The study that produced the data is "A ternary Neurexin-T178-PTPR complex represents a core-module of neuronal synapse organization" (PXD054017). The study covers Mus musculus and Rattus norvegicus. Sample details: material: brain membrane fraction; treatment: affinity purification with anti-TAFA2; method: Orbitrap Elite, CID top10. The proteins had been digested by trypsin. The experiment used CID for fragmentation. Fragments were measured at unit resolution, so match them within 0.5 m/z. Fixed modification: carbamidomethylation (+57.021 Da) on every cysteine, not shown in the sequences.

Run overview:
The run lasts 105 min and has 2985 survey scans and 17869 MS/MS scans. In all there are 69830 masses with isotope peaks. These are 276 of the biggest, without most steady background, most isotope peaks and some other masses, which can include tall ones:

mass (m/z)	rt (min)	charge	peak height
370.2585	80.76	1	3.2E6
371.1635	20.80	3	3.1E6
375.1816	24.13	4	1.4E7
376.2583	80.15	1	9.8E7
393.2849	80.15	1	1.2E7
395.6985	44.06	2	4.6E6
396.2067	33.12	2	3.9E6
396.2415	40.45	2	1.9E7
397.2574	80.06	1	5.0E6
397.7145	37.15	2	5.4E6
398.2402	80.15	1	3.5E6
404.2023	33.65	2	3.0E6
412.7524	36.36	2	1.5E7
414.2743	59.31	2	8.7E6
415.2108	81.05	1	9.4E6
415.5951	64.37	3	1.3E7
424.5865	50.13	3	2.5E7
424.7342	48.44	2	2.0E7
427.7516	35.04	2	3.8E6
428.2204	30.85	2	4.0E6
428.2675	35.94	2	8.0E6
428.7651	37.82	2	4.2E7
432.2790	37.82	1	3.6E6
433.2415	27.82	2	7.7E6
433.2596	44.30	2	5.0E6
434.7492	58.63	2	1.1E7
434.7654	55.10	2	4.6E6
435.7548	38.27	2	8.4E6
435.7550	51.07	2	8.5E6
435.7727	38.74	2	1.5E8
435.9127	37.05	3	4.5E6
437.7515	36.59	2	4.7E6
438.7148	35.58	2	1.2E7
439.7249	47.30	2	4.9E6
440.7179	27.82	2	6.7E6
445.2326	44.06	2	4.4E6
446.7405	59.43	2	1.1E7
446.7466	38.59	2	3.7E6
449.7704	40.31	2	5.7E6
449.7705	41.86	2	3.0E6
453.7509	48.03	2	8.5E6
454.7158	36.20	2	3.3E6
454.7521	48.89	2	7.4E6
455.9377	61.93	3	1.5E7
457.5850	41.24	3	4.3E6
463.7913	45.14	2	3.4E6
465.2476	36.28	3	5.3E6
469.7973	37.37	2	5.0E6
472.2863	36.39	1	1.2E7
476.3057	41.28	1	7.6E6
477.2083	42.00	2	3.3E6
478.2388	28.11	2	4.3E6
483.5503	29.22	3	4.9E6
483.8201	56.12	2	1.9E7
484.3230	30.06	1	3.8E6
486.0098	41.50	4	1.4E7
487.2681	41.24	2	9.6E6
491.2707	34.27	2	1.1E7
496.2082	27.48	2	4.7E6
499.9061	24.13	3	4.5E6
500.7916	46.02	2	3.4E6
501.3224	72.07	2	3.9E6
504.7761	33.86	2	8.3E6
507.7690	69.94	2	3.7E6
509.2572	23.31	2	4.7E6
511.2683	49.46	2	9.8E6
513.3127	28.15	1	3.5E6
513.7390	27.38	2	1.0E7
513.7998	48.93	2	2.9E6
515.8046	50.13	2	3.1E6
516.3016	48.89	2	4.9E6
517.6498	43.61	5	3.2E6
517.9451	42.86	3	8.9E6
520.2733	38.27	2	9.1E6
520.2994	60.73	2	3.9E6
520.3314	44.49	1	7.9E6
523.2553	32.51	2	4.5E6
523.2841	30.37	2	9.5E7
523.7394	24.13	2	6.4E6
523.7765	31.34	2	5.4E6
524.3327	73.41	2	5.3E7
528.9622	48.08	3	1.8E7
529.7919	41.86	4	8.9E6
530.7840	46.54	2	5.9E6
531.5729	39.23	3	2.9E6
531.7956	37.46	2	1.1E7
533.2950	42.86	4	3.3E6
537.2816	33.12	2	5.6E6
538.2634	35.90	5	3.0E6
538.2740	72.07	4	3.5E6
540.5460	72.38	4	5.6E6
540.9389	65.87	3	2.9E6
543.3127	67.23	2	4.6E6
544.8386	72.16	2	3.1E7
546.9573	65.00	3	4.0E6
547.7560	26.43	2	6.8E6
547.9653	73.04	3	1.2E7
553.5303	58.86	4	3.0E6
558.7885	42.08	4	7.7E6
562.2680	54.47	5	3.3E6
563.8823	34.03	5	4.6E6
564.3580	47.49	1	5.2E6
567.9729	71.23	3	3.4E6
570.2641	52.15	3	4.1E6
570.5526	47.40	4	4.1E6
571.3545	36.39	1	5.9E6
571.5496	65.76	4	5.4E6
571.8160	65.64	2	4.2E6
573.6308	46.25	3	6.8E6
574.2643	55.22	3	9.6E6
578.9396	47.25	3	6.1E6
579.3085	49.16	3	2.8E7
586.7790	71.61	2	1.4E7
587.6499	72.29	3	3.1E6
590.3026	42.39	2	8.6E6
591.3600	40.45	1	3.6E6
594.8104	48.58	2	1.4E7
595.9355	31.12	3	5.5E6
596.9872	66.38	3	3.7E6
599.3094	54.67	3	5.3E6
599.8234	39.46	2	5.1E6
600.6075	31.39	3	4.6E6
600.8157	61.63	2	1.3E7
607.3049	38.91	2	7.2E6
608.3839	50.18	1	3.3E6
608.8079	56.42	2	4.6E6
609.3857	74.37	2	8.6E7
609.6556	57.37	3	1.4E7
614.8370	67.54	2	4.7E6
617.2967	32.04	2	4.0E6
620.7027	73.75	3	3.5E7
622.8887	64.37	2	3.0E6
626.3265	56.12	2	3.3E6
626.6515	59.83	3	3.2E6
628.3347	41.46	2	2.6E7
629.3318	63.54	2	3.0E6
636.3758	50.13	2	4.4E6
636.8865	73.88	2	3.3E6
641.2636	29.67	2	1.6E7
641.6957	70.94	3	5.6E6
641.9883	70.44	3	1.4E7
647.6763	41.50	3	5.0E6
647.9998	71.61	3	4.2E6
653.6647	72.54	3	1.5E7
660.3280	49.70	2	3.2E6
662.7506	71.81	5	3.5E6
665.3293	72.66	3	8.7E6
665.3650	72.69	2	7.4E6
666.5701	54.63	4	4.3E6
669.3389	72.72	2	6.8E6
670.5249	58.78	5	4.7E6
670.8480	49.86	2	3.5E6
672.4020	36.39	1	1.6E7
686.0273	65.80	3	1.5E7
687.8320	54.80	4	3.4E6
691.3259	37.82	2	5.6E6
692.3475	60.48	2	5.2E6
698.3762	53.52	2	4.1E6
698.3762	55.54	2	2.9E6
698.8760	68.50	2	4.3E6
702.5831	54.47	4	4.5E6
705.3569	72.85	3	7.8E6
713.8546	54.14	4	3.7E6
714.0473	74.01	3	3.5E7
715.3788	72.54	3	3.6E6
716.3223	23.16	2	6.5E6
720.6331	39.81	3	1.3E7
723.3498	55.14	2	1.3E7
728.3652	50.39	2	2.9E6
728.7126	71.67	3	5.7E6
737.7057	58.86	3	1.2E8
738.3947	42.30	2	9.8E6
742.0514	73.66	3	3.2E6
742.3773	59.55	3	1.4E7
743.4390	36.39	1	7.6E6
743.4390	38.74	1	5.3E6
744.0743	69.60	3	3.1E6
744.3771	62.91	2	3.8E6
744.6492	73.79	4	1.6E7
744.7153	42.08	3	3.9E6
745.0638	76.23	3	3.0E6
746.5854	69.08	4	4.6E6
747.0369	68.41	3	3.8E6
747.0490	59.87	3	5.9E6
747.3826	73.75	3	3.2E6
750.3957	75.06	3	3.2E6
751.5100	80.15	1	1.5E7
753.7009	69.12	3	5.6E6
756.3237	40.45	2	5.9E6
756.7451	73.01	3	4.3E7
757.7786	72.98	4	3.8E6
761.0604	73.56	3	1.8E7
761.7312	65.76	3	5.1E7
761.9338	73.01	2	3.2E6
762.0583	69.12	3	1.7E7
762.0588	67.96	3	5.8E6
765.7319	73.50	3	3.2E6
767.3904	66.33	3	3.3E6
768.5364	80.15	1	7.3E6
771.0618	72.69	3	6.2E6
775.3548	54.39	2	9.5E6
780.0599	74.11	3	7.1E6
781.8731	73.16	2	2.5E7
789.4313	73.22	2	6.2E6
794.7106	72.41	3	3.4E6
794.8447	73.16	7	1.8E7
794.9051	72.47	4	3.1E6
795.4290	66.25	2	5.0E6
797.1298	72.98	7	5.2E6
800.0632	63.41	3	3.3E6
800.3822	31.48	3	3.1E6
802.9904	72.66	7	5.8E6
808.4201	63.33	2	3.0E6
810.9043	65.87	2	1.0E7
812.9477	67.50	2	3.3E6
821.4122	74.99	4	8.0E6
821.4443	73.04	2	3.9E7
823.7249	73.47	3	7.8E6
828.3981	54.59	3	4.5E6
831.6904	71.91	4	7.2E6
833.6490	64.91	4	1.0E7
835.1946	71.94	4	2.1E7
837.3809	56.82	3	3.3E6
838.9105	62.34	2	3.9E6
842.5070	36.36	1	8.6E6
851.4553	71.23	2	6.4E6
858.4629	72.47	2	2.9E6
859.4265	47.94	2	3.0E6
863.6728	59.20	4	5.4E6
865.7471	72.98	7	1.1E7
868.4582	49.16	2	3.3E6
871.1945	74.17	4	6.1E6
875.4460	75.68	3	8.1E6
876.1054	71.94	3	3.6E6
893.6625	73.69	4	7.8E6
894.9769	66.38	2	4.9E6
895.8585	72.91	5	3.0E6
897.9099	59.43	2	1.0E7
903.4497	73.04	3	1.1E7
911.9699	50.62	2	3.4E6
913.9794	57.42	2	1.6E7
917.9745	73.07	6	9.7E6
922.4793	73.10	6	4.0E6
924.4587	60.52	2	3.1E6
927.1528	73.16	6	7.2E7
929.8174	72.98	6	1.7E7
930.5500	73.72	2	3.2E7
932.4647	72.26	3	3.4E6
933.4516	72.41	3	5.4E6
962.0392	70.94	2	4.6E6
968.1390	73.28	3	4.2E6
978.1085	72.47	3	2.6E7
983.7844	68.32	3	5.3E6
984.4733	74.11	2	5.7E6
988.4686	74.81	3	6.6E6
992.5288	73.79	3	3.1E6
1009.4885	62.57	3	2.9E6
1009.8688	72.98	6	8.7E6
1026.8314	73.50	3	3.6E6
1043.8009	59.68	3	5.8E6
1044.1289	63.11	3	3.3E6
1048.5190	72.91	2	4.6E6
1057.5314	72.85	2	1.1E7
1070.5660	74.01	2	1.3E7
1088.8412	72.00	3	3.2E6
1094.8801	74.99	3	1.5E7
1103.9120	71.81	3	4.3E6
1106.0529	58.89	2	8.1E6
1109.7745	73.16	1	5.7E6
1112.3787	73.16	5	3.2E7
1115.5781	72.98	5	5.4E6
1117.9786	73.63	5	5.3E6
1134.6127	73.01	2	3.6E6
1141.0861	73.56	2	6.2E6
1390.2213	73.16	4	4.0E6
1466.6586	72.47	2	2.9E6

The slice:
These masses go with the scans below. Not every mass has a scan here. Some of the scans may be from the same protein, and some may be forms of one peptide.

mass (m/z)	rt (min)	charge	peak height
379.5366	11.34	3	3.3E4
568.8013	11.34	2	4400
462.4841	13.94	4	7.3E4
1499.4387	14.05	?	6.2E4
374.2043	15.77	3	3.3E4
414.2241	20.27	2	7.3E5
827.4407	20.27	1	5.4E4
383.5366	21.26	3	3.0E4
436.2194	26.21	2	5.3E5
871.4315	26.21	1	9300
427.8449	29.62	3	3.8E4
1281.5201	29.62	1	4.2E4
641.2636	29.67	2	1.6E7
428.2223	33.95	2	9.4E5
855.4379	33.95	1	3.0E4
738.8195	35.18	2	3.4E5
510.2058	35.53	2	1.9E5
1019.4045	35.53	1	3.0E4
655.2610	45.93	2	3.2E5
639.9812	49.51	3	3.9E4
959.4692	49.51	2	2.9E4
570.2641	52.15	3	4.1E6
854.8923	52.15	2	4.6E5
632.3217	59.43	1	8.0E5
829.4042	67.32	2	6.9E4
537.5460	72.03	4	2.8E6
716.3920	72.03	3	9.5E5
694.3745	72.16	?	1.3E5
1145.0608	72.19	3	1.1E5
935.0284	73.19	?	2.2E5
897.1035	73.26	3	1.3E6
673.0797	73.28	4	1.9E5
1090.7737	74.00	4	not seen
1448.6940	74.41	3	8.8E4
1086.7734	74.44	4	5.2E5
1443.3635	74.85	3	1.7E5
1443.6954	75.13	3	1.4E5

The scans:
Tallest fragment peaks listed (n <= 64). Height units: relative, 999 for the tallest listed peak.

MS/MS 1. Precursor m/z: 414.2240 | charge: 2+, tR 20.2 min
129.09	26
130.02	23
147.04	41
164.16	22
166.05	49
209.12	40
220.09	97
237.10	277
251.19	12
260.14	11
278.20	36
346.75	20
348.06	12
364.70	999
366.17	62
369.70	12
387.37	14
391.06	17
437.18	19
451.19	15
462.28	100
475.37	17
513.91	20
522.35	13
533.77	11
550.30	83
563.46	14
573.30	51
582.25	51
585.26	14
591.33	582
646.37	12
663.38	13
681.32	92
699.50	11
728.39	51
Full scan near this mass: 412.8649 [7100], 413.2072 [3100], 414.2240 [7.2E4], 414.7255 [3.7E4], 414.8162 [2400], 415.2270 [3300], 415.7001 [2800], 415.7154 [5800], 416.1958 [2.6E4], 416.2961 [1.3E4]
Peak labels:
147.04	y_1 +K
278.20	y_2 +M
462.28	y_4 +AL
591.33	y_5 +E
728.39	y_6 +H
364.70	y_6++
237.10	b_2 +VH
366.17	b_3 +E
550.30	b_5 +AL
681.32	b_6 +M
129.09	y_1-H2O
573.30	y_5-H2O
220.09	b_2-NH3
209.12	a_2
Rank 1: VHEALMK
How sure: confident

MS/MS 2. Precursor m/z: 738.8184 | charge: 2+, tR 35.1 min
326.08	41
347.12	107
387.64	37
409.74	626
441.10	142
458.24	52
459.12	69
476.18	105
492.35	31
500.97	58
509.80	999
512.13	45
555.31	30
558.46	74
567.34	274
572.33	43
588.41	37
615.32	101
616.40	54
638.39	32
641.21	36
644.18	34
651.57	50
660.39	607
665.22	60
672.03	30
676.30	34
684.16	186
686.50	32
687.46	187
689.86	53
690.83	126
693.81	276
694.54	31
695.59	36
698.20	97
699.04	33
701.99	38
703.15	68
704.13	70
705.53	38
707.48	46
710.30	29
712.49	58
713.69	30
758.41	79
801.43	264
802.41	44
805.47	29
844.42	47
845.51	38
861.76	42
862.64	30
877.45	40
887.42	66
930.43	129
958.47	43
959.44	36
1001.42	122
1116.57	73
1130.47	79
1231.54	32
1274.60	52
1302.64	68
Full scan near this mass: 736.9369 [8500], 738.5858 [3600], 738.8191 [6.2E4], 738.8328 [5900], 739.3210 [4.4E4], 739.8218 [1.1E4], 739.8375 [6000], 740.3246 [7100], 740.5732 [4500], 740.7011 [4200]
Peak labels:
347.12	y_3 +TAR
476.18	y_4 +E
409.74	y_6++ +WR
509.80	y_8++ +AE
567.34	y_9++ +D
660.39	y_11++ +GE
459.12	b_4
1001.42	b_8
1130.47	b_9 +E
1231.54	b_10 +T
458.24	y_4-H2O
615.32	y_5-NH3
801.43	y_6-NH3
930.43	y_7-NH3
1116.57	y_9-NH3
326.08	b_3-H2O
441.10	b_4-H2O
512.13	b_5-H2O
641.21	b_6-H2O
616.40	y_5-NH3 13C
802.41	y_6-NH3 13C
Rank 1: [+27.9949]-EGEDAEWRETAR
How sure: fairly confident

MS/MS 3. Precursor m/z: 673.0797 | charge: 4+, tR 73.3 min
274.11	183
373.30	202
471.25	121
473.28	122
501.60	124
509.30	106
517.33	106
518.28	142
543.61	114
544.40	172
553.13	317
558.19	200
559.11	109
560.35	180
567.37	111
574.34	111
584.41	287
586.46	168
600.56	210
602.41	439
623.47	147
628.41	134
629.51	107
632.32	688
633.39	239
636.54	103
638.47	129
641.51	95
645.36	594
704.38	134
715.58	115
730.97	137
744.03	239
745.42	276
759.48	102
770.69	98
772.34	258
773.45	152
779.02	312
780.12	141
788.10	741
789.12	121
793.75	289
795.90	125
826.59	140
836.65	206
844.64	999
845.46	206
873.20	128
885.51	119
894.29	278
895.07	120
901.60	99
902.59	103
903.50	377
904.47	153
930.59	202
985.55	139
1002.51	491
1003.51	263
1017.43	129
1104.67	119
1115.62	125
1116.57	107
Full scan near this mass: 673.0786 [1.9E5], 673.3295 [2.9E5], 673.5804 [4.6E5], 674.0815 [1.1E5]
Peak labels:
274.11	y_2 +VR
518.28	y_4 +ED
632.32	y_5 +N
745.42	y_6 +L
930.59	y_8 +GQ
1017.43	y_9 +S
1104.67	y_10 +S
553.13	y_10++
602.41	y_11++ +V
788.10	y_14++ +DQQ
844.64	y_15++ +L
894.29	y_16++ +V
473.28	b_4
586.46	b_5 +I
772.34	b_7 +AD
903.50	b_8 +M
1002.51	b_9 +V
1115.62	b_10 +L
744.03	b_13++ +DQQ
793.75	b_14++ +V
779.02	y_14-H2O++
633.39	y_5 13C
773.45	b_7 13C
904.47	b_8 13C
1003.51	b_9 13C
1116.57	b_10 13C
Rank 1: TIEEIADMVLDQQVSSGQLNEDVR
How sure: tentative
Alternative assignments: TLEEIADMVLDQQVSSGQLNEDVR, tentative
These differ only by I and L, which have the same mass.

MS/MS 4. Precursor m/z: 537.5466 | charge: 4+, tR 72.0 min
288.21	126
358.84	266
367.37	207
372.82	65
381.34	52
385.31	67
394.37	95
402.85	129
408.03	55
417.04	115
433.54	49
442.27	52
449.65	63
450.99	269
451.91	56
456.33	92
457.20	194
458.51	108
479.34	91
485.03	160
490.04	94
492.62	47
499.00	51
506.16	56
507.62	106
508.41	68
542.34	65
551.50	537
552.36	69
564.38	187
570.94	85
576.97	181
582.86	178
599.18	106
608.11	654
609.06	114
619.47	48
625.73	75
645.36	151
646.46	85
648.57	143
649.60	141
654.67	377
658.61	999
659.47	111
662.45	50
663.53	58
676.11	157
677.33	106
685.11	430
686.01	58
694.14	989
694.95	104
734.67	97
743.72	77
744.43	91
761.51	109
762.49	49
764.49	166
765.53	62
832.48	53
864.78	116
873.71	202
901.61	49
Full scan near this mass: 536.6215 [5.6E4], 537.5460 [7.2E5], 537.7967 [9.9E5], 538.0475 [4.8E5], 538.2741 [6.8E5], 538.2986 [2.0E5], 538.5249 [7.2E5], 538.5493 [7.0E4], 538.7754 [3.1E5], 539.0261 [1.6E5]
Peak labels:
288.21	y_2 +LR
564.38	y_4 +FE
764.49	y_6 +SL
901.61	y_7 +H
551.50	y_9++ +SL
608.11	y_10++ +L
658.61	y_11++ +T
694.14	y_12++ +A
743.72	y_13++ +V
873.71	y_15++ +PY
582.86	y_15+++
654.67	y_17+++ +SK
662.45	b_5
761.51	b_6 +V
381.34	b_6++
832.48	b_7 +A
685.11	y_12-H2O++
385.31	b_3-NH3
645.36	b_5-NH3
744.43	b_6-NH3
417.04	b_7++ or y_3
762.49	b_6 13C
765.53	y_6 13C
Rank 1: WSKPYVATLSLHSLFELR
How sure: confident

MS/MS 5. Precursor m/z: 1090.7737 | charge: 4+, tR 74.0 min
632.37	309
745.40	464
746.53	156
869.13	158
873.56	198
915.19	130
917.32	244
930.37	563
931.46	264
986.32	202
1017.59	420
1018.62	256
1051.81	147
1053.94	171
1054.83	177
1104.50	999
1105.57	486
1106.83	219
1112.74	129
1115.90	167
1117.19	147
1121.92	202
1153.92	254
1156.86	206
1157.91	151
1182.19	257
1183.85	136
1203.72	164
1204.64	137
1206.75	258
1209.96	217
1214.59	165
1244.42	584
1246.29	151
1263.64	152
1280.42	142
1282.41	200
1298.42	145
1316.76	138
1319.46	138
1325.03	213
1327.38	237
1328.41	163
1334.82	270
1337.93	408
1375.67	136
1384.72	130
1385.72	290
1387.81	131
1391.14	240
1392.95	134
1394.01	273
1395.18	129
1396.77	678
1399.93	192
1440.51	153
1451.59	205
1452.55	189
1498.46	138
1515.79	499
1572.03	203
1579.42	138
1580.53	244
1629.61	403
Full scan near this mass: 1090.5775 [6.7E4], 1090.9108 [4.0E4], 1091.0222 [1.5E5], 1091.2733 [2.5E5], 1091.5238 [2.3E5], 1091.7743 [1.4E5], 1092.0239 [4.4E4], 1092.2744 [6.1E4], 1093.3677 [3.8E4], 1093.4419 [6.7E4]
Peak labels:
632.37	y_5
745.40	y_6 +L
873.56	y_7 +Q
930.37	y_8 +G
1017.59	y_9 +S
1104.50	y_10 +S
1203.72	y_11 +V
1117.19	y_20++
1246.29	y_22++ +EE
1156.86	b_21++
1394.01	b_25++
1451.59	b_26++ +D
1384.72	b_25-H2O++
746.53	y_6 13C
931.46	y_8 13C
1018.62	y_9 13C
1105.57	y_10 13C
1204.64	y_11 13C
Rank 1: SCILNGTVLLDM[+15.9949]HANTIEEIADM[+15.9949]VLDQQVSSGQLNEDVR
How sure: tentative
Alternative assignments: SCILNGTVLLDM[+15.9949]HANTLEEIADM[+15.9949]VLDQQVSSGQLNEDVR, tentative
These differ only by I and L, which have the same mass.

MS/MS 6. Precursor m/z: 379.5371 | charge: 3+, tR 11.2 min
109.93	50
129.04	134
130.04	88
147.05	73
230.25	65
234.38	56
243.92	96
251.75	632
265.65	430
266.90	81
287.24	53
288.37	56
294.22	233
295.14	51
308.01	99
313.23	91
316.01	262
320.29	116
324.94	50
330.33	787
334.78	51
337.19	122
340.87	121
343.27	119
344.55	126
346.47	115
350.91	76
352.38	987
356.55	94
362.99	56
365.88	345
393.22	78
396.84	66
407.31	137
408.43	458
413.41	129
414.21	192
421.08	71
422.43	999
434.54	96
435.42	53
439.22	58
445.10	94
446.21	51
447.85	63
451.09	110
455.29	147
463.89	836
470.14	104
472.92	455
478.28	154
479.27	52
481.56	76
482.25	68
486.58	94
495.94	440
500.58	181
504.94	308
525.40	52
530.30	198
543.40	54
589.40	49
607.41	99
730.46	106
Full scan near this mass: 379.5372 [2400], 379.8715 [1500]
Peak labels:
407.31	y_3 +LM[+15.9949]K
478.28	y_4 +A
607.41	y_5 +E
500.58	y_8++ +RVH
393.22	b_3 +HRV
530.30	b_4 +H
265.65	b_4++
330.33	b_5++ +E
730.46	b_6 +A
365.88	b_6++
495.94	b_8++ +LM[+15.9949]
294.22	y_2 or b_2
413.41	b_7-H2O++ or y_7-H2O++
422.43	y_7++ or b_7++
479.27	y_4 13C
Rank 1: HRVHEALM[+15.9949]K
How sure: confident

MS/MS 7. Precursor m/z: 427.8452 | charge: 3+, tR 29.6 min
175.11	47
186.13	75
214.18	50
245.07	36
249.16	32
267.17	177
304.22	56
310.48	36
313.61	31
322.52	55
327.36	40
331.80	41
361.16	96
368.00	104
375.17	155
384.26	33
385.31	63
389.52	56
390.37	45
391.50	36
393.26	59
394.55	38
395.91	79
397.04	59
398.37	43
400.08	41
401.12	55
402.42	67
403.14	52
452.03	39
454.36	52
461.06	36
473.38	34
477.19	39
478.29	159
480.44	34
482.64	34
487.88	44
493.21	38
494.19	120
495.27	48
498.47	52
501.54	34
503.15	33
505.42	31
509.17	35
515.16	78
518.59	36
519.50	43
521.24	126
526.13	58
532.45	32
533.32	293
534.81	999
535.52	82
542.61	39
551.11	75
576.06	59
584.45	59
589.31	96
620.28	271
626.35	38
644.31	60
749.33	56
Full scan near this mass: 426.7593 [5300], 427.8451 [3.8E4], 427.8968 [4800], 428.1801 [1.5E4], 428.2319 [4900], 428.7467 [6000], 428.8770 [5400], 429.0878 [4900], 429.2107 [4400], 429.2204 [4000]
Peak labels:
175.11	y_1 +R
304.22	y_2 +E
361.16	y_3 +G
533.32	y_5 +DG
267.17	y_5++
521.24	b_4
620.28	b_5 +V
749.33	b_6 +E
375.17	b_6++
494.19	y_9-H2O++
249.16	a_2
Rank 1: FEEDVEDGGER
How sure: confident

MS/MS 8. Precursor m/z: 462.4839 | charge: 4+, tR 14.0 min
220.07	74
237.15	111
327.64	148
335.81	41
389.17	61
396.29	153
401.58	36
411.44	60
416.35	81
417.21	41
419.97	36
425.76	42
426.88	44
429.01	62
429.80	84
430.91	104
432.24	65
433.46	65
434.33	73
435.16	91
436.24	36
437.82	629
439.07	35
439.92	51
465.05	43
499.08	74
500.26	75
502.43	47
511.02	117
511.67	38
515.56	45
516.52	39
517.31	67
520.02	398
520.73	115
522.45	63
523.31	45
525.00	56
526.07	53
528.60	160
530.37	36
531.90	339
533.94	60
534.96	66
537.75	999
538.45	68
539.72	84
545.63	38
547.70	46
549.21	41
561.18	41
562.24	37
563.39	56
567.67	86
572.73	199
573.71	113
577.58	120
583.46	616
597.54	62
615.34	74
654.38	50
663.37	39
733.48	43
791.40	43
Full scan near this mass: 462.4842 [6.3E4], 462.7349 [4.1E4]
Peak labels:
389.17	y_3 +NQK
517.31	y_4 +Q
654.38	y_5 +H
327.64	y_5++
537.75	y_13+++
583.46	y_14+++ +H
237.15	b_2 +VH
663.37	b_6
567.67	b_14+++
396.29	b_7++ or y_6++
528.60	y_8++ or b_9++
Rank 1: VHE[-18.0106]ALMKQHHHQNQK
How sure: fairly confident

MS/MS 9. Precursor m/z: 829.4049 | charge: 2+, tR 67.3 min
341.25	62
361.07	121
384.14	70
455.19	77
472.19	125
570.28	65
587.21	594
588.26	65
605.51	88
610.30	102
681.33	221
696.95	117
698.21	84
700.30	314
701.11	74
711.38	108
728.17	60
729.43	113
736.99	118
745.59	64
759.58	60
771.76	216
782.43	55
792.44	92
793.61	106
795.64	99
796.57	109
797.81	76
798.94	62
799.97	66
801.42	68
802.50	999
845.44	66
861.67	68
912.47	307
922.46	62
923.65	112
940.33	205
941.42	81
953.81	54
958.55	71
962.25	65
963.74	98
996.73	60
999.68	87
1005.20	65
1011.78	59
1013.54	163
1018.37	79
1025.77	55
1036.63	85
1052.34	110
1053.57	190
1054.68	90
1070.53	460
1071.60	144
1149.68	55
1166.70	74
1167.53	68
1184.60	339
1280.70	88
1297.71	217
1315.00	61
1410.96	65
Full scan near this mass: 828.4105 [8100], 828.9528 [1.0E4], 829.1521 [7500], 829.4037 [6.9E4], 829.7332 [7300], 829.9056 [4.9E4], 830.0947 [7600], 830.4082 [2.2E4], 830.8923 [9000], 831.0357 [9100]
Peak labels:
341.25	y_3 +HAN
472.19	y_4 +M
587.21	y_5 +D
700.30	y_6 +L
912.47	y_8 +VL
1013.54	y_9 +T
1070.53	y_10 +G
1184.60	y_11 +N
1297.71	y_12 +L
361.07	b_3 +SCI
588.26	b_5 +LN
845.44	b_8 +GTV
958.55	b_9 +L
1071.60	b_10 +L
455.19	y_4-NH3
1166.70	y_11-H2O
1280.70	y_12-NH3
696.95	y_13-H2O++
1053.57	b_10-H2O
701.11	y_6 13C
1054.68	b_10-H2O 13C
Rank 1: SCILNGTVLLDMHAN
How sure: confident

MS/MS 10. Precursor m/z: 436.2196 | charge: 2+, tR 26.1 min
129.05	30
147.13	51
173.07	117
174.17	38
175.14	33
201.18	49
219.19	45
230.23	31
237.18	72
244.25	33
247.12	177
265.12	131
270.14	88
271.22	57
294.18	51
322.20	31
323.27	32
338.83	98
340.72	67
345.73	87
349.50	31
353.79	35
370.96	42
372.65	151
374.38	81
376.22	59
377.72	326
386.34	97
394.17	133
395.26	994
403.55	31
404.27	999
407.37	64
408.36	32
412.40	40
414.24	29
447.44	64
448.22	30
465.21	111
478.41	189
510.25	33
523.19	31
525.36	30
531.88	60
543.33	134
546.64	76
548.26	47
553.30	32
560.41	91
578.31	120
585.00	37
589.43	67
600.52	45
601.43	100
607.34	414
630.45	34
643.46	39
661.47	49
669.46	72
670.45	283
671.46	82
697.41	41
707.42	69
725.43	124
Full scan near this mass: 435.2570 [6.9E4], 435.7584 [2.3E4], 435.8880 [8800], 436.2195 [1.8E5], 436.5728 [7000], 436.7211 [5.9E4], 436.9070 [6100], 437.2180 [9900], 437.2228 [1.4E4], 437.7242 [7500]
Relative to scan 6, the neutral mass is about 265.16 Da lighter. Shared peaks include scan 6's y_3, y_4 and y_5. Shifted by that mass: that scan's b_4 to 265.12 (b_2 here), b_6 to 465.21 (b_4 here).
Peak labels:
147.13	y_1 +K
294.18	y_2 +M[+15.9949]
407.37	y_3 +L
478.41	y_4 +A
607.34	y_5 +E
372.65	y_6++ +H
265.12	b_2 +[+27.9949]-VH
394.17	b_3 +E
465.21	b_4 +A
578.31	b_5 +L
725.43	b_6 +M[+15.9949]
247.12	b_2-H2O
376.22	b_3-H2O
707.42	b_6-H2O
237.18	a_2
Rank 1: [+27.9949]-VHEALM[+15.9949]K
How sure: fairly confident

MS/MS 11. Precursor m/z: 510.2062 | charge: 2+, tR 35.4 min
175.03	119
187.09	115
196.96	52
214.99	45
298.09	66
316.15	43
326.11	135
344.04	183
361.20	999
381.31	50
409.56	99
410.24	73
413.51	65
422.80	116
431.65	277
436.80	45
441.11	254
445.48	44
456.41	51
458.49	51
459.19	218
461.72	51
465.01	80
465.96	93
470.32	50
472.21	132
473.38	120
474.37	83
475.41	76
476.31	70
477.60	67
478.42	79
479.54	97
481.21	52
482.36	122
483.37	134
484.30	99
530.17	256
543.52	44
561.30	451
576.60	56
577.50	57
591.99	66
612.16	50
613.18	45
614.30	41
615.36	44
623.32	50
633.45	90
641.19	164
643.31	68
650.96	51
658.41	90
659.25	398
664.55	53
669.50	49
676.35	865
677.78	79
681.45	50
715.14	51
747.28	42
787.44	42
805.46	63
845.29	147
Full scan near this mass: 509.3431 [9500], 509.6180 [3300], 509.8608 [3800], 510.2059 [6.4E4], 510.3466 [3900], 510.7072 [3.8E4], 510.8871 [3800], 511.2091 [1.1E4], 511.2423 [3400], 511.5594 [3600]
Peak labels:
175.03	y_1 +R
361.20	y_2 +W
561.30	y_4 +AE
676.35	y_5 +D
431.65	y_7++ +GE
214.99	b_2 +[+27.9949]-EG
344.04	b_3 +E
459.19	b_4 +D
530.17	b_5 +A
659.25	b_6 +E
845.29	b_7 +W
472.21	y_3-H2O
422.80	y_7-H2O++
196.96	b_2-H2O
326.11	b_3-H2O
441.11	b_4-H2O
641.19	b_6-H2O
187.09	a_2
316.15	a_3
Rank 1: [+27.9949]-EGEDAEWR
How sure: fairly confident

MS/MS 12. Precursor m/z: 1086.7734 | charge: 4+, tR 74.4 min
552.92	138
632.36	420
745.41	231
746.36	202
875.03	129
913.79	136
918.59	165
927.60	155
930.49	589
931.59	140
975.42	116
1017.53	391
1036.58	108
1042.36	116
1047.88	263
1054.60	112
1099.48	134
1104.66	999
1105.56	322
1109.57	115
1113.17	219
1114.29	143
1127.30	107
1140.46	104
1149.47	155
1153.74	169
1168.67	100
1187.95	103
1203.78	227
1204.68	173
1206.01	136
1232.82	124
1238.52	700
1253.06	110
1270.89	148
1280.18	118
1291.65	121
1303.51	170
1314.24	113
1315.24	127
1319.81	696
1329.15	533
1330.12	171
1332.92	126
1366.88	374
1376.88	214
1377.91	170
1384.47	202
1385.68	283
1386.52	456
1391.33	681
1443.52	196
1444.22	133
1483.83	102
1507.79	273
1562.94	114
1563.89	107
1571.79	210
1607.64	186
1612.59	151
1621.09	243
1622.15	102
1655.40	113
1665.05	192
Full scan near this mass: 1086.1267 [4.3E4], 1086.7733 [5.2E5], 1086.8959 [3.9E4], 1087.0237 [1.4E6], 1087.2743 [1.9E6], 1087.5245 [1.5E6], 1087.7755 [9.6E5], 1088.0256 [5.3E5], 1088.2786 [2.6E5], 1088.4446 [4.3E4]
Peak labels:
632.36	y_5
745.41	y_6 +L
930.49	y_8 +GQ
1017.53	y_9 +S
1104.66	y_10 +S
552.92	y_10++
1203.78	y_11 +V
927.60	b_17++
1113.17	b_20++ +EEI
1206.01	b_22++ +AD
1329.15	b_24++ +M[+15.9949]V
1385.68	b_25++ +L
1443.52	b_26++ +D
1621.09	b_29++ +QQV
1054.60	b_10-NH3
1168.67	b_11-H2O
1376.88	b_25-H2O++
1655.40	b_30-H2O++
931.59	y_8 13C
1105.56	y_10 13C
1204.68	y_11 13C
Rank 1: SCILNGTVLLDMHANTIEEIADM[+15.9949]VLDQQVSSGQLNEDVR
How sure: leaning
Alternative assignments: SCILNGTVLLDM[+15.9949]HANTIEEIADMVLDQQVSSGQLNEDVR, doubtful; SCILNGTVLLDM[+15.9949]HANTLEEIADMVLDQQVSSGQLNEDVR, doubtful

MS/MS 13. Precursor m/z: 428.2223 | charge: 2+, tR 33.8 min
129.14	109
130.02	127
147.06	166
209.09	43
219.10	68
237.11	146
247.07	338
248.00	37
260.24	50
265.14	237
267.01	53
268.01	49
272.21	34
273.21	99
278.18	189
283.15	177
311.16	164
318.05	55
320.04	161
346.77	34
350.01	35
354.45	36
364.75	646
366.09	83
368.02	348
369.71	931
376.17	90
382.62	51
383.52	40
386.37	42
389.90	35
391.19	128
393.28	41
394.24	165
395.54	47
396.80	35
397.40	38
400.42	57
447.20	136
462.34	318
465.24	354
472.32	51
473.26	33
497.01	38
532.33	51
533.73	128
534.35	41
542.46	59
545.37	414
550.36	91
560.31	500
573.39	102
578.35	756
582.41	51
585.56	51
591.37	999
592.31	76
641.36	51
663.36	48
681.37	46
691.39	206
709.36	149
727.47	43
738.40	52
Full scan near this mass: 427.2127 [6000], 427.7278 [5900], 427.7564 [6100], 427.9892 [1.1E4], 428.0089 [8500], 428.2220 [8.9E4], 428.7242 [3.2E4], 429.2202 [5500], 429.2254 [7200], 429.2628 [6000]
Against scan 10, this peptide measures about 15.99 Da lighter. Recurring here: scan 10's b_2, b_3, b_4, b_5 and y_1. Moved by the same mass: that scan's b_6 to 709.36, y_2 to 278.18, y_3 to 391.19, y_4 to 462.34, y_5 to 591.37.
Peak labels:
147.06	y_1 +K
278.18	y_2 +M
391.19	y_3 +L
462.34	y_4 +A
591.37	y_5 +E
364.75	y_6++ +H
265.14	b_2 +[+27.9949]-VH
394.24	b_3 +E
465.24	b_4 +A
578.35	b_5 +L
709.36	b_6 +M
129.14	y_1-H2O
130.02	y_1-NH3
260.24	y_2-H2O
573.39	y_5-H2O
247.07	b_2-H2O
376.17	b_3-H2O
447.20	b_4-H2O
560.31	b_5-H2O
691.39	b_6-H2O
237.11	a_2
366.09	a_3
550.36	a_5
681.37	a_6
592.31	y_5 13C
Rank 1: [+27.9949]-VHEALMK
How sure: fairly confident

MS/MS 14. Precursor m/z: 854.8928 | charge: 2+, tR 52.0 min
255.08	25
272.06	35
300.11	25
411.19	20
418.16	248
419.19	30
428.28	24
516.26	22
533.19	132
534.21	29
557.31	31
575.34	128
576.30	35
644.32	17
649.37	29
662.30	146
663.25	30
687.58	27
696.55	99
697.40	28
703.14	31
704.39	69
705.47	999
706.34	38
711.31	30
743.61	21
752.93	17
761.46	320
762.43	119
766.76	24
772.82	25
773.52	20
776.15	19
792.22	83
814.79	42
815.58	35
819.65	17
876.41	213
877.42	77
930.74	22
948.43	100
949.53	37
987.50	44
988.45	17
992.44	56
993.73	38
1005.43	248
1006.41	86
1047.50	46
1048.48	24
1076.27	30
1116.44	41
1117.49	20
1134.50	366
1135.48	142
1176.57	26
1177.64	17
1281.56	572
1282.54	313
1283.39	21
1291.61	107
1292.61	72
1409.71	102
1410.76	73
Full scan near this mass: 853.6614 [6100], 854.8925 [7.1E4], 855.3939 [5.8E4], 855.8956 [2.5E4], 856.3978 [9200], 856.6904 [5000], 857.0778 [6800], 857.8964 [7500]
Relative to scan 7, this peptide measures about 427.26 Da heavier. The peaks in common include that scan's y_5. Moved by the same mass: scan 7's b_4 to 948.43 (b_7 here), b_5 to 1047.50 (b_8 here), b_6 to 1176.57 (b_9 here).
Peak labels:
418.16	y_4
533.19	y_5 +D
662.30	y_6 +E
761.46	y_7 +V
876.41	y_8 +D
1005.43	y_9 +E
1134.50	y_10 +E
1281.56	y_11 +F
1409.71	y_12 +K
705.47	y_12++
300.11	b_2 +WL
428.28	b_3 +K
575.34	b_4 +F
704.39	b_5 +E
948.43	b_7 +ED
1047.50	b_8 +V
1176.57	b_9 +E
1291.61	b_10 +D
516.26	y_5-NH3
644.32	y_6-H2O
987.50	y_9-H2O
1116.44	y_10-H2O
696.55	y_12-H2O++
411.19	b_3-NH3
557.31	b_4-H2O
419.19	y_4 13C
534.21	y_5 13C
576.30	b_4 13C
663.25	y_6 13C
762.43	y_7 13C
877.42	y_8 13C
949.53	b_7 13C
1006.41	y_9 13C
1048.48	b_8 13C
1135.48	y_10 13C
1177.64	b_9 13C
1282.54	y_11 13C
1292.61	b_10 13C
1410.76	y_12 13C
Rank 1: WLKFEEDVEDGGER
How sure: confident

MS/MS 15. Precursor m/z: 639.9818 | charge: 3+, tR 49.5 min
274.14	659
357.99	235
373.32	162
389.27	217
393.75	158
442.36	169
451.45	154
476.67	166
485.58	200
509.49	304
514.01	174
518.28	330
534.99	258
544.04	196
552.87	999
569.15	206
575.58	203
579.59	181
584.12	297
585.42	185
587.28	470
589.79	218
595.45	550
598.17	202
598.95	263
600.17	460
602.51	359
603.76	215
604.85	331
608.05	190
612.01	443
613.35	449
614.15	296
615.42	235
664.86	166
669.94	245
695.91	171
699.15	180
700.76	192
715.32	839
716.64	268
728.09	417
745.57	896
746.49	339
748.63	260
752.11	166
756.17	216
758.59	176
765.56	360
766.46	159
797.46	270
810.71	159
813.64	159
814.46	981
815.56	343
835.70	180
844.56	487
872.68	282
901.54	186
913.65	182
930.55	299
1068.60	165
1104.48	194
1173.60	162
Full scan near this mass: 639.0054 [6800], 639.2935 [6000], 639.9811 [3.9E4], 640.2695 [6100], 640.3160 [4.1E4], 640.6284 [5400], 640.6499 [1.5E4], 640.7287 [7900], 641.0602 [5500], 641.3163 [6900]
Peak labels:
274.14	y_2 +VR
389.27	y_3 +D
518.28	y_4 +E
745.57	y_6 +LN
373.32	y_6++
930.55	y_8 +GQ
509.49	y_9++ +S
1104.48	y_10 +S
552.87	y_10++
602.51	y_11++ +V
844.56	y_15++
715.32	b_6
814.46	b_7 +V
901.54	b_8 +S
451.45	b_8++
1173.60	b_11 +SGQ
765.56	b_14++ +LNE
872.68	b_16++ +DV
442.36	b_8-H2O++
587.28	b_5 or b_11++
746.49	y_6 13C
815.56	b_7 13C
Rank 1: MVLDQQVSSGQLNEDVR
How sure: confident

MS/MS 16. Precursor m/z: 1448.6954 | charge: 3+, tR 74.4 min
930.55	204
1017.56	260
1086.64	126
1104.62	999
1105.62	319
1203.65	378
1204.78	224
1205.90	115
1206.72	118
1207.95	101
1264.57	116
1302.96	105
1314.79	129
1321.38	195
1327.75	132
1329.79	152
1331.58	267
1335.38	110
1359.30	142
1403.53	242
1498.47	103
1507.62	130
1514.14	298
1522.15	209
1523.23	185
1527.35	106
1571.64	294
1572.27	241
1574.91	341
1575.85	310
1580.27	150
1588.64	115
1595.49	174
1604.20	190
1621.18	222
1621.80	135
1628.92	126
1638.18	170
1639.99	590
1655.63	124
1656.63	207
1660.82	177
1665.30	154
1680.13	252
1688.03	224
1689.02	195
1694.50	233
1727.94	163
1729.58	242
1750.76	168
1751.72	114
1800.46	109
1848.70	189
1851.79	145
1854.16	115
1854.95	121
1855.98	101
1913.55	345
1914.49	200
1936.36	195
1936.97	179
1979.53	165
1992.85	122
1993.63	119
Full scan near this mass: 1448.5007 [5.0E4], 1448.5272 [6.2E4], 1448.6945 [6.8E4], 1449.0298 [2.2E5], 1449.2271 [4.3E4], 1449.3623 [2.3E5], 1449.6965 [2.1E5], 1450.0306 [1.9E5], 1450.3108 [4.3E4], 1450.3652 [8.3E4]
Peak labels:
930.55	y_8
1017.56	y_9 +S
1104.62	y_10 +S
1203.65	y_11 +V
1331.58	y_12 +Q
1574.91	y_14 +DQ
1688.03	y_15 +L
1302.96	y_23++
1750.76	y_31++
1936.36	y_35++
1992.85	y_36++ +L
1639.99	b_15
1854.16	b_17 +TI
1621.18	b_29++
1913.55	b_35++
1086.64	y_10-H2O
1314.79	y_12-NH3
1621.80	b_15-H2O
1498.47	b_27-H2O++
1105.62	y_10 13C
1204.78	y_11 13C
1575.85	y_14 13C
1689.02	y_15 13C
Rank 1: SCILNGTVLLDMHANTIEEIADM[+15.9949]VLDQQVSSGQLNEDVR
How sure: tentative
Alternative assignments: SCILNGTVLLDMHANTLEEIADM[+15.9949]VLDQQVSSGQLNEDVR, tentative; SCILNGTVLLDM[+15.9949]HANTIEEIADMVLDQQVSSGQLNEDVR, doubtful

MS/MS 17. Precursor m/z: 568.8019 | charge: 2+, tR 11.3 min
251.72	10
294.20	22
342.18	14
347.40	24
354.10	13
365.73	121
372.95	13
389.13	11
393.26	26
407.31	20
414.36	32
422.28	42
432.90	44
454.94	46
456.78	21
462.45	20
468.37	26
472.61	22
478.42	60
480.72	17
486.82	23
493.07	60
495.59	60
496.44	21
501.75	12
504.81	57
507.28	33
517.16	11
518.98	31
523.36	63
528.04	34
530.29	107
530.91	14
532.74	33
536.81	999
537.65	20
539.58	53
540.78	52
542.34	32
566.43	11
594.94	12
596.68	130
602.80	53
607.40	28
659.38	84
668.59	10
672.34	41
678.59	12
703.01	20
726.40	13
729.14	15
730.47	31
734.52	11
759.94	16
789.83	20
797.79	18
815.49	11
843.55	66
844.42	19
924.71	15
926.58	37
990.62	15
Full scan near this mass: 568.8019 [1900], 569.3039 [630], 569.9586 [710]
Same neutral mass as scan 6, at another charge and at about the same time. Recurring here: that scan's b_3, b_4, b_6, b_6++, y_4 and y_5.
Peak labels:
478.42	y_4
607.40	y_5 +E
393.26	b_3 +HRV
530.29	b_4 +H
659.38	b_5 +E
730.47	b_6 +A
365.73	b_6++
Rank 1: HRVHEALM[+15.9949]K
How sure: confident

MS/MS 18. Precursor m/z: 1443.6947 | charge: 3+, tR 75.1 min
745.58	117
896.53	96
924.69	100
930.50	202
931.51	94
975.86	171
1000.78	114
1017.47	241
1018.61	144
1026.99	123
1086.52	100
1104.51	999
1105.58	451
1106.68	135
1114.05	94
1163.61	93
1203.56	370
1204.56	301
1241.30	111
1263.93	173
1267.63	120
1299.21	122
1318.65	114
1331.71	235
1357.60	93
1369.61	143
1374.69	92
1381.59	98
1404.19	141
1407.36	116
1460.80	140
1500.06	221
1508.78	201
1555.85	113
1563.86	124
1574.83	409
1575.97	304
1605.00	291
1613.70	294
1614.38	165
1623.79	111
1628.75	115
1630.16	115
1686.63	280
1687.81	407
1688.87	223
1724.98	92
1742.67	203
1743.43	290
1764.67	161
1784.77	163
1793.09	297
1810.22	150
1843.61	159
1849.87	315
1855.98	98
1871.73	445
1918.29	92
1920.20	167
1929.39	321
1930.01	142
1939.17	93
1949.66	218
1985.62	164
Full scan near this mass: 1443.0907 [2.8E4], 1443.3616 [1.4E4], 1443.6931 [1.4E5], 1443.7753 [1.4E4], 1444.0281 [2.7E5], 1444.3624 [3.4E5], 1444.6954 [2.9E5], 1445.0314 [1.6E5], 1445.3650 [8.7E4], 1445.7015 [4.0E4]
Peak labels:
1017.47	y_9
1104.51	y_10 +S
1203.56	y_11 +V
1331.71	y_12 +Q
1574.83	y_14 +DQ
1687.81	y_15 +L
1630.16	y_29++
1686.63	y_30++ +L
1871.73	y_34++
1563.86	b_28++
1793.09	b_33++
1849.87	b_34++ +L
1086.52	y_10-H2O
1508.78	b_14-NH3
1623.79	b_15-NH3
930.50	y_8 or a_9
1018.61	y_9 13C
1105.58	y_10 13C
1204.56	y_11 13C
1575.97	y_14 13C
1688.87	y_15 13C
Rank 1: SCILNGTVLLDMHAN[+0.9840]TIEEIADMVLDQQVSSGQLNEDVR
How sure: doubtful
Alternative assignments: SCILNGTVLLDMHAN[+0.9840]TLEEIADMVLDQQVSSGQLNEDVR, doubtful; SCILN[+0.9840]GTVLLDMHANTIEEIADMVLDQQVSSGQLNEDVR, doubtful

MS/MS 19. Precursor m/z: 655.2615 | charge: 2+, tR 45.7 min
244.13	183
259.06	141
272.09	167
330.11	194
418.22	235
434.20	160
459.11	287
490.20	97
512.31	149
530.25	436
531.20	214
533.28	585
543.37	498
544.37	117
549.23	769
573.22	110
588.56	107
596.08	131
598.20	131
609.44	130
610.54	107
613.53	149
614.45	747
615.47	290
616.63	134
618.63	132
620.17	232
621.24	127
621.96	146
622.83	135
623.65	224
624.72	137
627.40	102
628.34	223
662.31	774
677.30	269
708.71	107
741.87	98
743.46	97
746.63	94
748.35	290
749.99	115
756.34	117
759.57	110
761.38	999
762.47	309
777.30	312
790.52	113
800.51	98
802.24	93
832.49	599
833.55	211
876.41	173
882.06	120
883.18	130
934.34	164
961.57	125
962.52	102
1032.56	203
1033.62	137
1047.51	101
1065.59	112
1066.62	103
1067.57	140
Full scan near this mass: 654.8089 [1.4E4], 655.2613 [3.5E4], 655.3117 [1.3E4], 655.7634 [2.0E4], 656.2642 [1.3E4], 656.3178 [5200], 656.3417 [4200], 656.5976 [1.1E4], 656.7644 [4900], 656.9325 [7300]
Relative to scan 7, the neutral mass is about 27.99 Da heavier. Shared peaks include scan 7's y_5. Shifted by that mass: that scan's b_4 to 549.23, b_6 to 777.30.
Peak labels:
418.22	y_4
533.28	y_5 +D
662.31	y_6 +E
761.38	y_7 +V
876.41	y_8 +D
434.20	b_3 +[+27.9949]-FEE
549.23	b_4 +D
777.30	b_6 +VE
762.47	y_7 13C
Rank 1: [+27.9949]-FEEDVEDGGER
How sure: leaning

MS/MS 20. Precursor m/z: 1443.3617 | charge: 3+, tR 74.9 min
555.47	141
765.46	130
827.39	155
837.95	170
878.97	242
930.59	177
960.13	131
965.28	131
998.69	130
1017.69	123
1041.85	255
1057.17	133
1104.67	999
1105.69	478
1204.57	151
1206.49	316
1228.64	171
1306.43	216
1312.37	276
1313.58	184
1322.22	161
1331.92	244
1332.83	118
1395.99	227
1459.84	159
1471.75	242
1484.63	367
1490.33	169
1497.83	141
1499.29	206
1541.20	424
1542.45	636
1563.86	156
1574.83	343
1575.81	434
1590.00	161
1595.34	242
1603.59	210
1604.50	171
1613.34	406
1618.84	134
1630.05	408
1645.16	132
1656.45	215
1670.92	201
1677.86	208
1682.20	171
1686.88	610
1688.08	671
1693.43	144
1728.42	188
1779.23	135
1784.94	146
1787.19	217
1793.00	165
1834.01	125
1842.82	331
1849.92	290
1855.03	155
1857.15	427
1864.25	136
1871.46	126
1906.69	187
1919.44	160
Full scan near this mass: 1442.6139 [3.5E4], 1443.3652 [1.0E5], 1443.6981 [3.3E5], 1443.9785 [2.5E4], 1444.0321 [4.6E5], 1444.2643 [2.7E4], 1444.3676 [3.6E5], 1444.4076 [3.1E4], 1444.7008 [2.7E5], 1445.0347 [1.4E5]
Peak labels:
930.59	y_8
1017.69	y_9 +S
1104.67	y_10 +S
1331.92	y_12 +QV
1459.84	y_13 +Q
1574.83	y_14 +D
1787.19	y_16 +VL
1842.82	y_33++
1206.49	b_22++
1499.29	b_27++
1656.45	b_30++ +QVS
1728.42	b_32++ +SG
1670.92	y_15-NH3
1312.37	b_24-H2O++
1105.69	y_10 13C
1332.83	y_12 13C
Rank 1: SCILNGTVLLDMHANTIEEIADMVLDQQVSSGQLNEDVR
How sure: tentative
Alternative assignments: SCILNGTVLLDMHANTLEEIADMVLDQQVSSGQLNEDVR, tentative
These differ only by I and L, which have the same mass.

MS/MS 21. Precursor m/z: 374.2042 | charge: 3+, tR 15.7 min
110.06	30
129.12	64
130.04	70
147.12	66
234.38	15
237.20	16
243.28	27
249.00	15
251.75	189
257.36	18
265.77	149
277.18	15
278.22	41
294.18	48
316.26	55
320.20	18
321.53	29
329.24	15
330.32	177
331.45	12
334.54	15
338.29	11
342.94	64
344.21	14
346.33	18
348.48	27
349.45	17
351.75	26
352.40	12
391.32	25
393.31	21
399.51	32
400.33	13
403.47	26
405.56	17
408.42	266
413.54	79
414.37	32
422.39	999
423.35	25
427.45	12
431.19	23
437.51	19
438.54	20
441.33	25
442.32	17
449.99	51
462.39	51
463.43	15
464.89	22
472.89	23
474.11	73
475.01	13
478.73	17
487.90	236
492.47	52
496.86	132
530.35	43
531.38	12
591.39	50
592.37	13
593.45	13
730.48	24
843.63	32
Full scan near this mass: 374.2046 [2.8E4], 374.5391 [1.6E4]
Compared with scan 17, the neutral mass is about 16.00 Da lighter. Shared peaks include scan 17's b_3, b_4 and b_6. Shifted by that mass: that scan's y_4 to 462.39, y_5 to 591.39.
Peak labels:
147.12	y_1 +K
278.22	y_2 +M
391.32	y_3 +L
462.39	y_4 +A
591.39	y_5 +E
492.47	y_8++ +RVH
294.18	b_2 +HR
393.31	b_3 +V
530.35	b_4 +H
265.77	b_4++
330.32	b_5++ +E
730.48	b_6 +A
843.63	b_7 +L
422.39	b_7++
487.90	b_8++ +M
129.12	y_1-H2O
463.43	y_4 13C
531.38	b_4 13C
592.37	y_5 13C
Rank 1: HRVHEALMK
How sure: confident

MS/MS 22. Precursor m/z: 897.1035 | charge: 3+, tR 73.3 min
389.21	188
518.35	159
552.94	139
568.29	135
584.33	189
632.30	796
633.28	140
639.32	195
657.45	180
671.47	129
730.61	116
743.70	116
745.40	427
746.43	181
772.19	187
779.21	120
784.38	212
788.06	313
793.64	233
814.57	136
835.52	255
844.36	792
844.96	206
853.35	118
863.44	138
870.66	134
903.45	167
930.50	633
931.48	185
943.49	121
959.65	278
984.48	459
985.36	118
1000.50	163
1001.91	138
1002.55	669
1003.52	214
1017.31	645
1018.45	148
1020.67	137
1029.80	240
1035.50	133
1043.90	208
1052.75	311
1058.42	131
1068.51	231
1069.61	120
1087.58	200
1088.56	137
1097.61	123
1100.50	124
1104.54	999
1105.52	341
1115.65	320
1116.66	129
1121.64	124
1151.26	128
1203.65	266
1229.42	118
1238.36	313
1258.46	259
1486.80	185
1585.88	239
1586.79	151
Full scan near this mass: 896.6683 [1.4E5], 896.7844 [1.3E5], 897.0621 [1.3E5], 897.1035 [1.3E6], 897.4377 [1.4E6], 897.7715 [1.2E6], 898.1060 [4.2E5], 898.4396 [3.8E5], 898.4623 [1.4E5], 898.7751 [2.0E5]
Peak labels:
389.21	y_3 +DVR
518.35	y_4 +E
632.30	y_5 +N
745.40	y_6 +L
930.50	y_8 +GQ
1104.54	y_10 +SS
552.94	y_10++
1203.65	y_11 +V
730.61	y_13++ +QQ
788.06	y_14++ +D
844.36	y_15++ +L
959.65	y_17++ +MV
1017.31	y_18++ +D
1052.75	y_19++ +A
1238.36	y_22++ +EEI
903.45	b_8
1002.55	b_9 +V
1115.65	b_10 +L
1486.80	b_13 +DQQ
1585.88	b_14 +V
793.64	b_14++
1029.80	b_19++
1151.26	b_21++ +NE
1258.46	b_23++ +DV
1000.50	y_9-NH3
835.52	y_15-H2O++
568.29	b_5-H2O
639.32	b_6-H2O
984.48	b_9-H2O
1097.61	b_10-H2O
784.38	b_14-H2O++
1020.67	b_19-H2O++
657.45	b_6 or y_12-H2O++
1087.58	y_10-NH3 or a_10
633.28	y_5 13C
746.43	y_6 13C
931.48	y_8 13C
985.36	b_9-H2O 13C
1003.52	b_9 13C
1105.52	y_10 13C
1116.66	b_10 13C
1586.79	b_14 13C
Rank 1: TIEEIADMVLDQQVSSGQLNEDVR
How sure: tentative
Alternative assignments: TLEEIADMVLDQQVSSGQLNEDVR, tentative
These differ only by I and L, which have the same mass.

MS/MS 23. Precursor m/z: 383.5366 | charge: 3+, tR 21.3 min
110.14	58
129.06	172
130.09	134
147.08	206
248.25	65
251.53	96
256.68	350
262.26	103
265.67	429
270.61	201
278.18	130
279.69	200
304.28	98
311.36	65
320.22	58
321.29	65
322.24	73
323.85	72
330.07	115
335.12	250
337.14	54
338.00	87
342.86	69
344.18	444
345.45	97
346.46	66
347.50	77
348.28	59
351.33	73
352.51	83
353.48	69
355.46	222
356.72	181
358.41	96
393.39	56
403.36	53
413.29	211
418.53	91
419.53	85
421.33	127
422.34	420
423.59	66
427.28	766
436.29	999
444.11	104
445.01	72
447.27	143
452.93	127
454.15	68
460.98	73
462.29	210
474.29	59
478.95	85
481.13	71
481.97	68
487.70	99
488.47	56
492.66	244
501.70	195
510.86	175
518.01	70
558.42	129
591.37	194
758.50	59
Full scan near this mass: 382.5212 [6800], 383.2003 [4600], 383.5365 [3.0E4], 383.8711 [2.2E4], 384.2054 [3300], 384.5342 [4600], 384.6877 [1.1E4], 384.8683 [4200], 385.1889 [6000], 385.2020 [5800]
Against scan 21, this peptide measures about 28.00 Da heavier. Shared peaks include that scan's y_1, y_2, y_4 and y_5. Shifted by that mass, divided by the ion's charge: scan 21's b_2 to 322.24, b_3 to 421.33, b_4 to 558.42, b_4++ to 279.69, b_5++ to 344.18.
Peak labels:
147.08	y_1 +K
278.18	y_2 +M
462.29	y_4 +AL
591.37	y_5 +E
322.24	b_2 +[+27.9949]-HR
421.33	b_3 +V
558.42	b_4 +H
279.69	b_4++
344.18	b_5++ +E
758.50	b_6 +A
436.29	b_7++ +L
501.70	b_8++ +M
304.28	b_2-H2O
427.28	b_7-H2O++
335.12	b_8+++ or b_5-H2O++
110.14	imm. H
Rank 1: [+27.9949]-HRVHEALMK
How sure: fairly confident

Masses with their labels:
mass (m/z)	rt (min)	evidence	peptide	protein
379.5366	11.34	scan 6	HRVHEALM[+15.9949]K	Slc4a10
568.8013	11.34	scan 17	HRVHEALM[+15.9949]K	Slc4a10
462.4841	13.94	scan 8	VHE[-18.0106]ALMKQHHHQNQK	Slc4a10
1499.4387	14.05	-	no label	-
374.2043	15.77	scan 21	HRVHEALMK	Slc4a10
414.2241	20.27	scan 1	VHEALMK	Slc4a10
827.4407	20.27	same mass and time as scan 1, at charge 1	VHEALMK	Slc4a10
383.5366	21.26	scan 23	[+27.9949]-HRVHEALMK	Slc4a10
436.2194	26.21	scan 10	[+27.9949]-VHEALM[+15.9949]K	Slc4a10
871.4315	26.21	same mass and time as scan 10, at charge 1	[+27.9949]-VHEALM[+15.9949]K	Slc4a10
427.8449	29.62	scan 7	FEEDVEDGGER	Slc4a10 (or a close relative)
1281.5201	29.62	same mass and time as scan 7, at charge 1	FEEDVEDGGER	Slc4a10 (or a close relative)
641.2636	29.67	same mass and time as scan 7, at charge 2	FEEDVEDGGER	Slc4a10 (or a close relative)
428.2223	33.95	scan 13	[+27.9949]-VHEALMK	Slc4a10
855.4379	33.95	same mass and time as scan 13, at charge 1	[+27.9949]-VHEALMK	Slc4a10
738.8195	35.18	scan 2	[+27.9949]-EGEDAEWRETAR	Slc4a10
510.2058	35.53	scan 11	[+27.9949]-EGEDAEWR	Slc4a10
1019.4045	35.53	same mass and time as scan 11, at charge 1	[+27.9949]-EGEDAEWR	Slc4a10
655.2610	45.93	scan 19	[+27.9949]-FEEDVEDGGER (uncertain)	Slc4a10 (or a close relative), if the peptide is right
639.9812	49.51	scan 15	MVLDQQVSSGQLNEDVR	Slc4a10
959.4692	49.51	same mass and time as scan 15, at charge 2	MVLDQQVSSGQLNEDVR	Slc4a10
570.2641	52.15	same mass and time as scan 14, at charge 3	WLKFEEDVEDGGER	Slc4a10 (or a close relative)
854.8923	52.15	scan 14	WLKFEEDVEDGGER	Slc4a10 (or a close relative)
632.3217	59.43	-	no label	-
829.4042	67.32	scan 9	SCILNGTVLLDMHAN	Slc4a10
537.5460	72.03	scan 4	WSKPYVATLSLHSLFELR	Slc4a10 (or a close relative)
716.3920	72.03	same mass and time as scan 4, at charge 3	WSKPYVATLSLHSLFELR	Slc4a10 (or a close relative)
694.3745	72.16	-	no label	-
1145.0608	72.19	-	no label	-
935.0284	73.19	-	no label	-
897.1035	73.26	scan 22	TIEEIADMVLDQQVSSGQLNEDVR (I or L uncertain)	Slc4a10
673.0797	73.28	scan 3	TIEEIADMVLDQQVSSGQLNEDVR (I or L uncertain)	Slc4a10
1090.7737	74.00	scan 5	SCILNGTVLLDM[+15.9949]HANTIEEIADM[+15.9949]VLDQQVSSGQLNEDVR (I or L uncertain)	Slc4a10
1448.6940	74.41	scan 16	SCILNGTVLLDMHANTIEEIADM[+15.9949]VLDQQVSSGQLNEDVR (site uncertain)	Slc4a10
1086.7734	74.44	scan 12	SCILNGTVLLDMHANTIEEIADM[+15.9949]VLDQQVSSGQLNEDVR (site uncertain)	Slc4a10
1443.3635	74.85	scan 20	SCILNGTVLLDMHANTIEEIADMVLDQQVSSGQLNEDVR (I or L uncertain)	Slc4a10
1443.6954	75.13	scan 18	SCILNGTVLLDMHAN[+0.9840]TIEEIADMVLDQQVSSGQLNEDVR (only a guess)	Slc4a10, if the peptide is right

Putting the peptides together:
- Scans 1, 2, 3, 4, 5, 6, 7, 8, 9, 10, 11, 12, 13, 14, 15, 16, 17, 20, 21, 22 and 23: 12 peptides of Sodium-driven chloride bicarbonate exchanger (Slc4a10, Q5DTL9). These scans cover residues 128-227 of its 1118 residues. 3 of the peptides could also come from a close relative. Scans 18 and 19 may belong here too.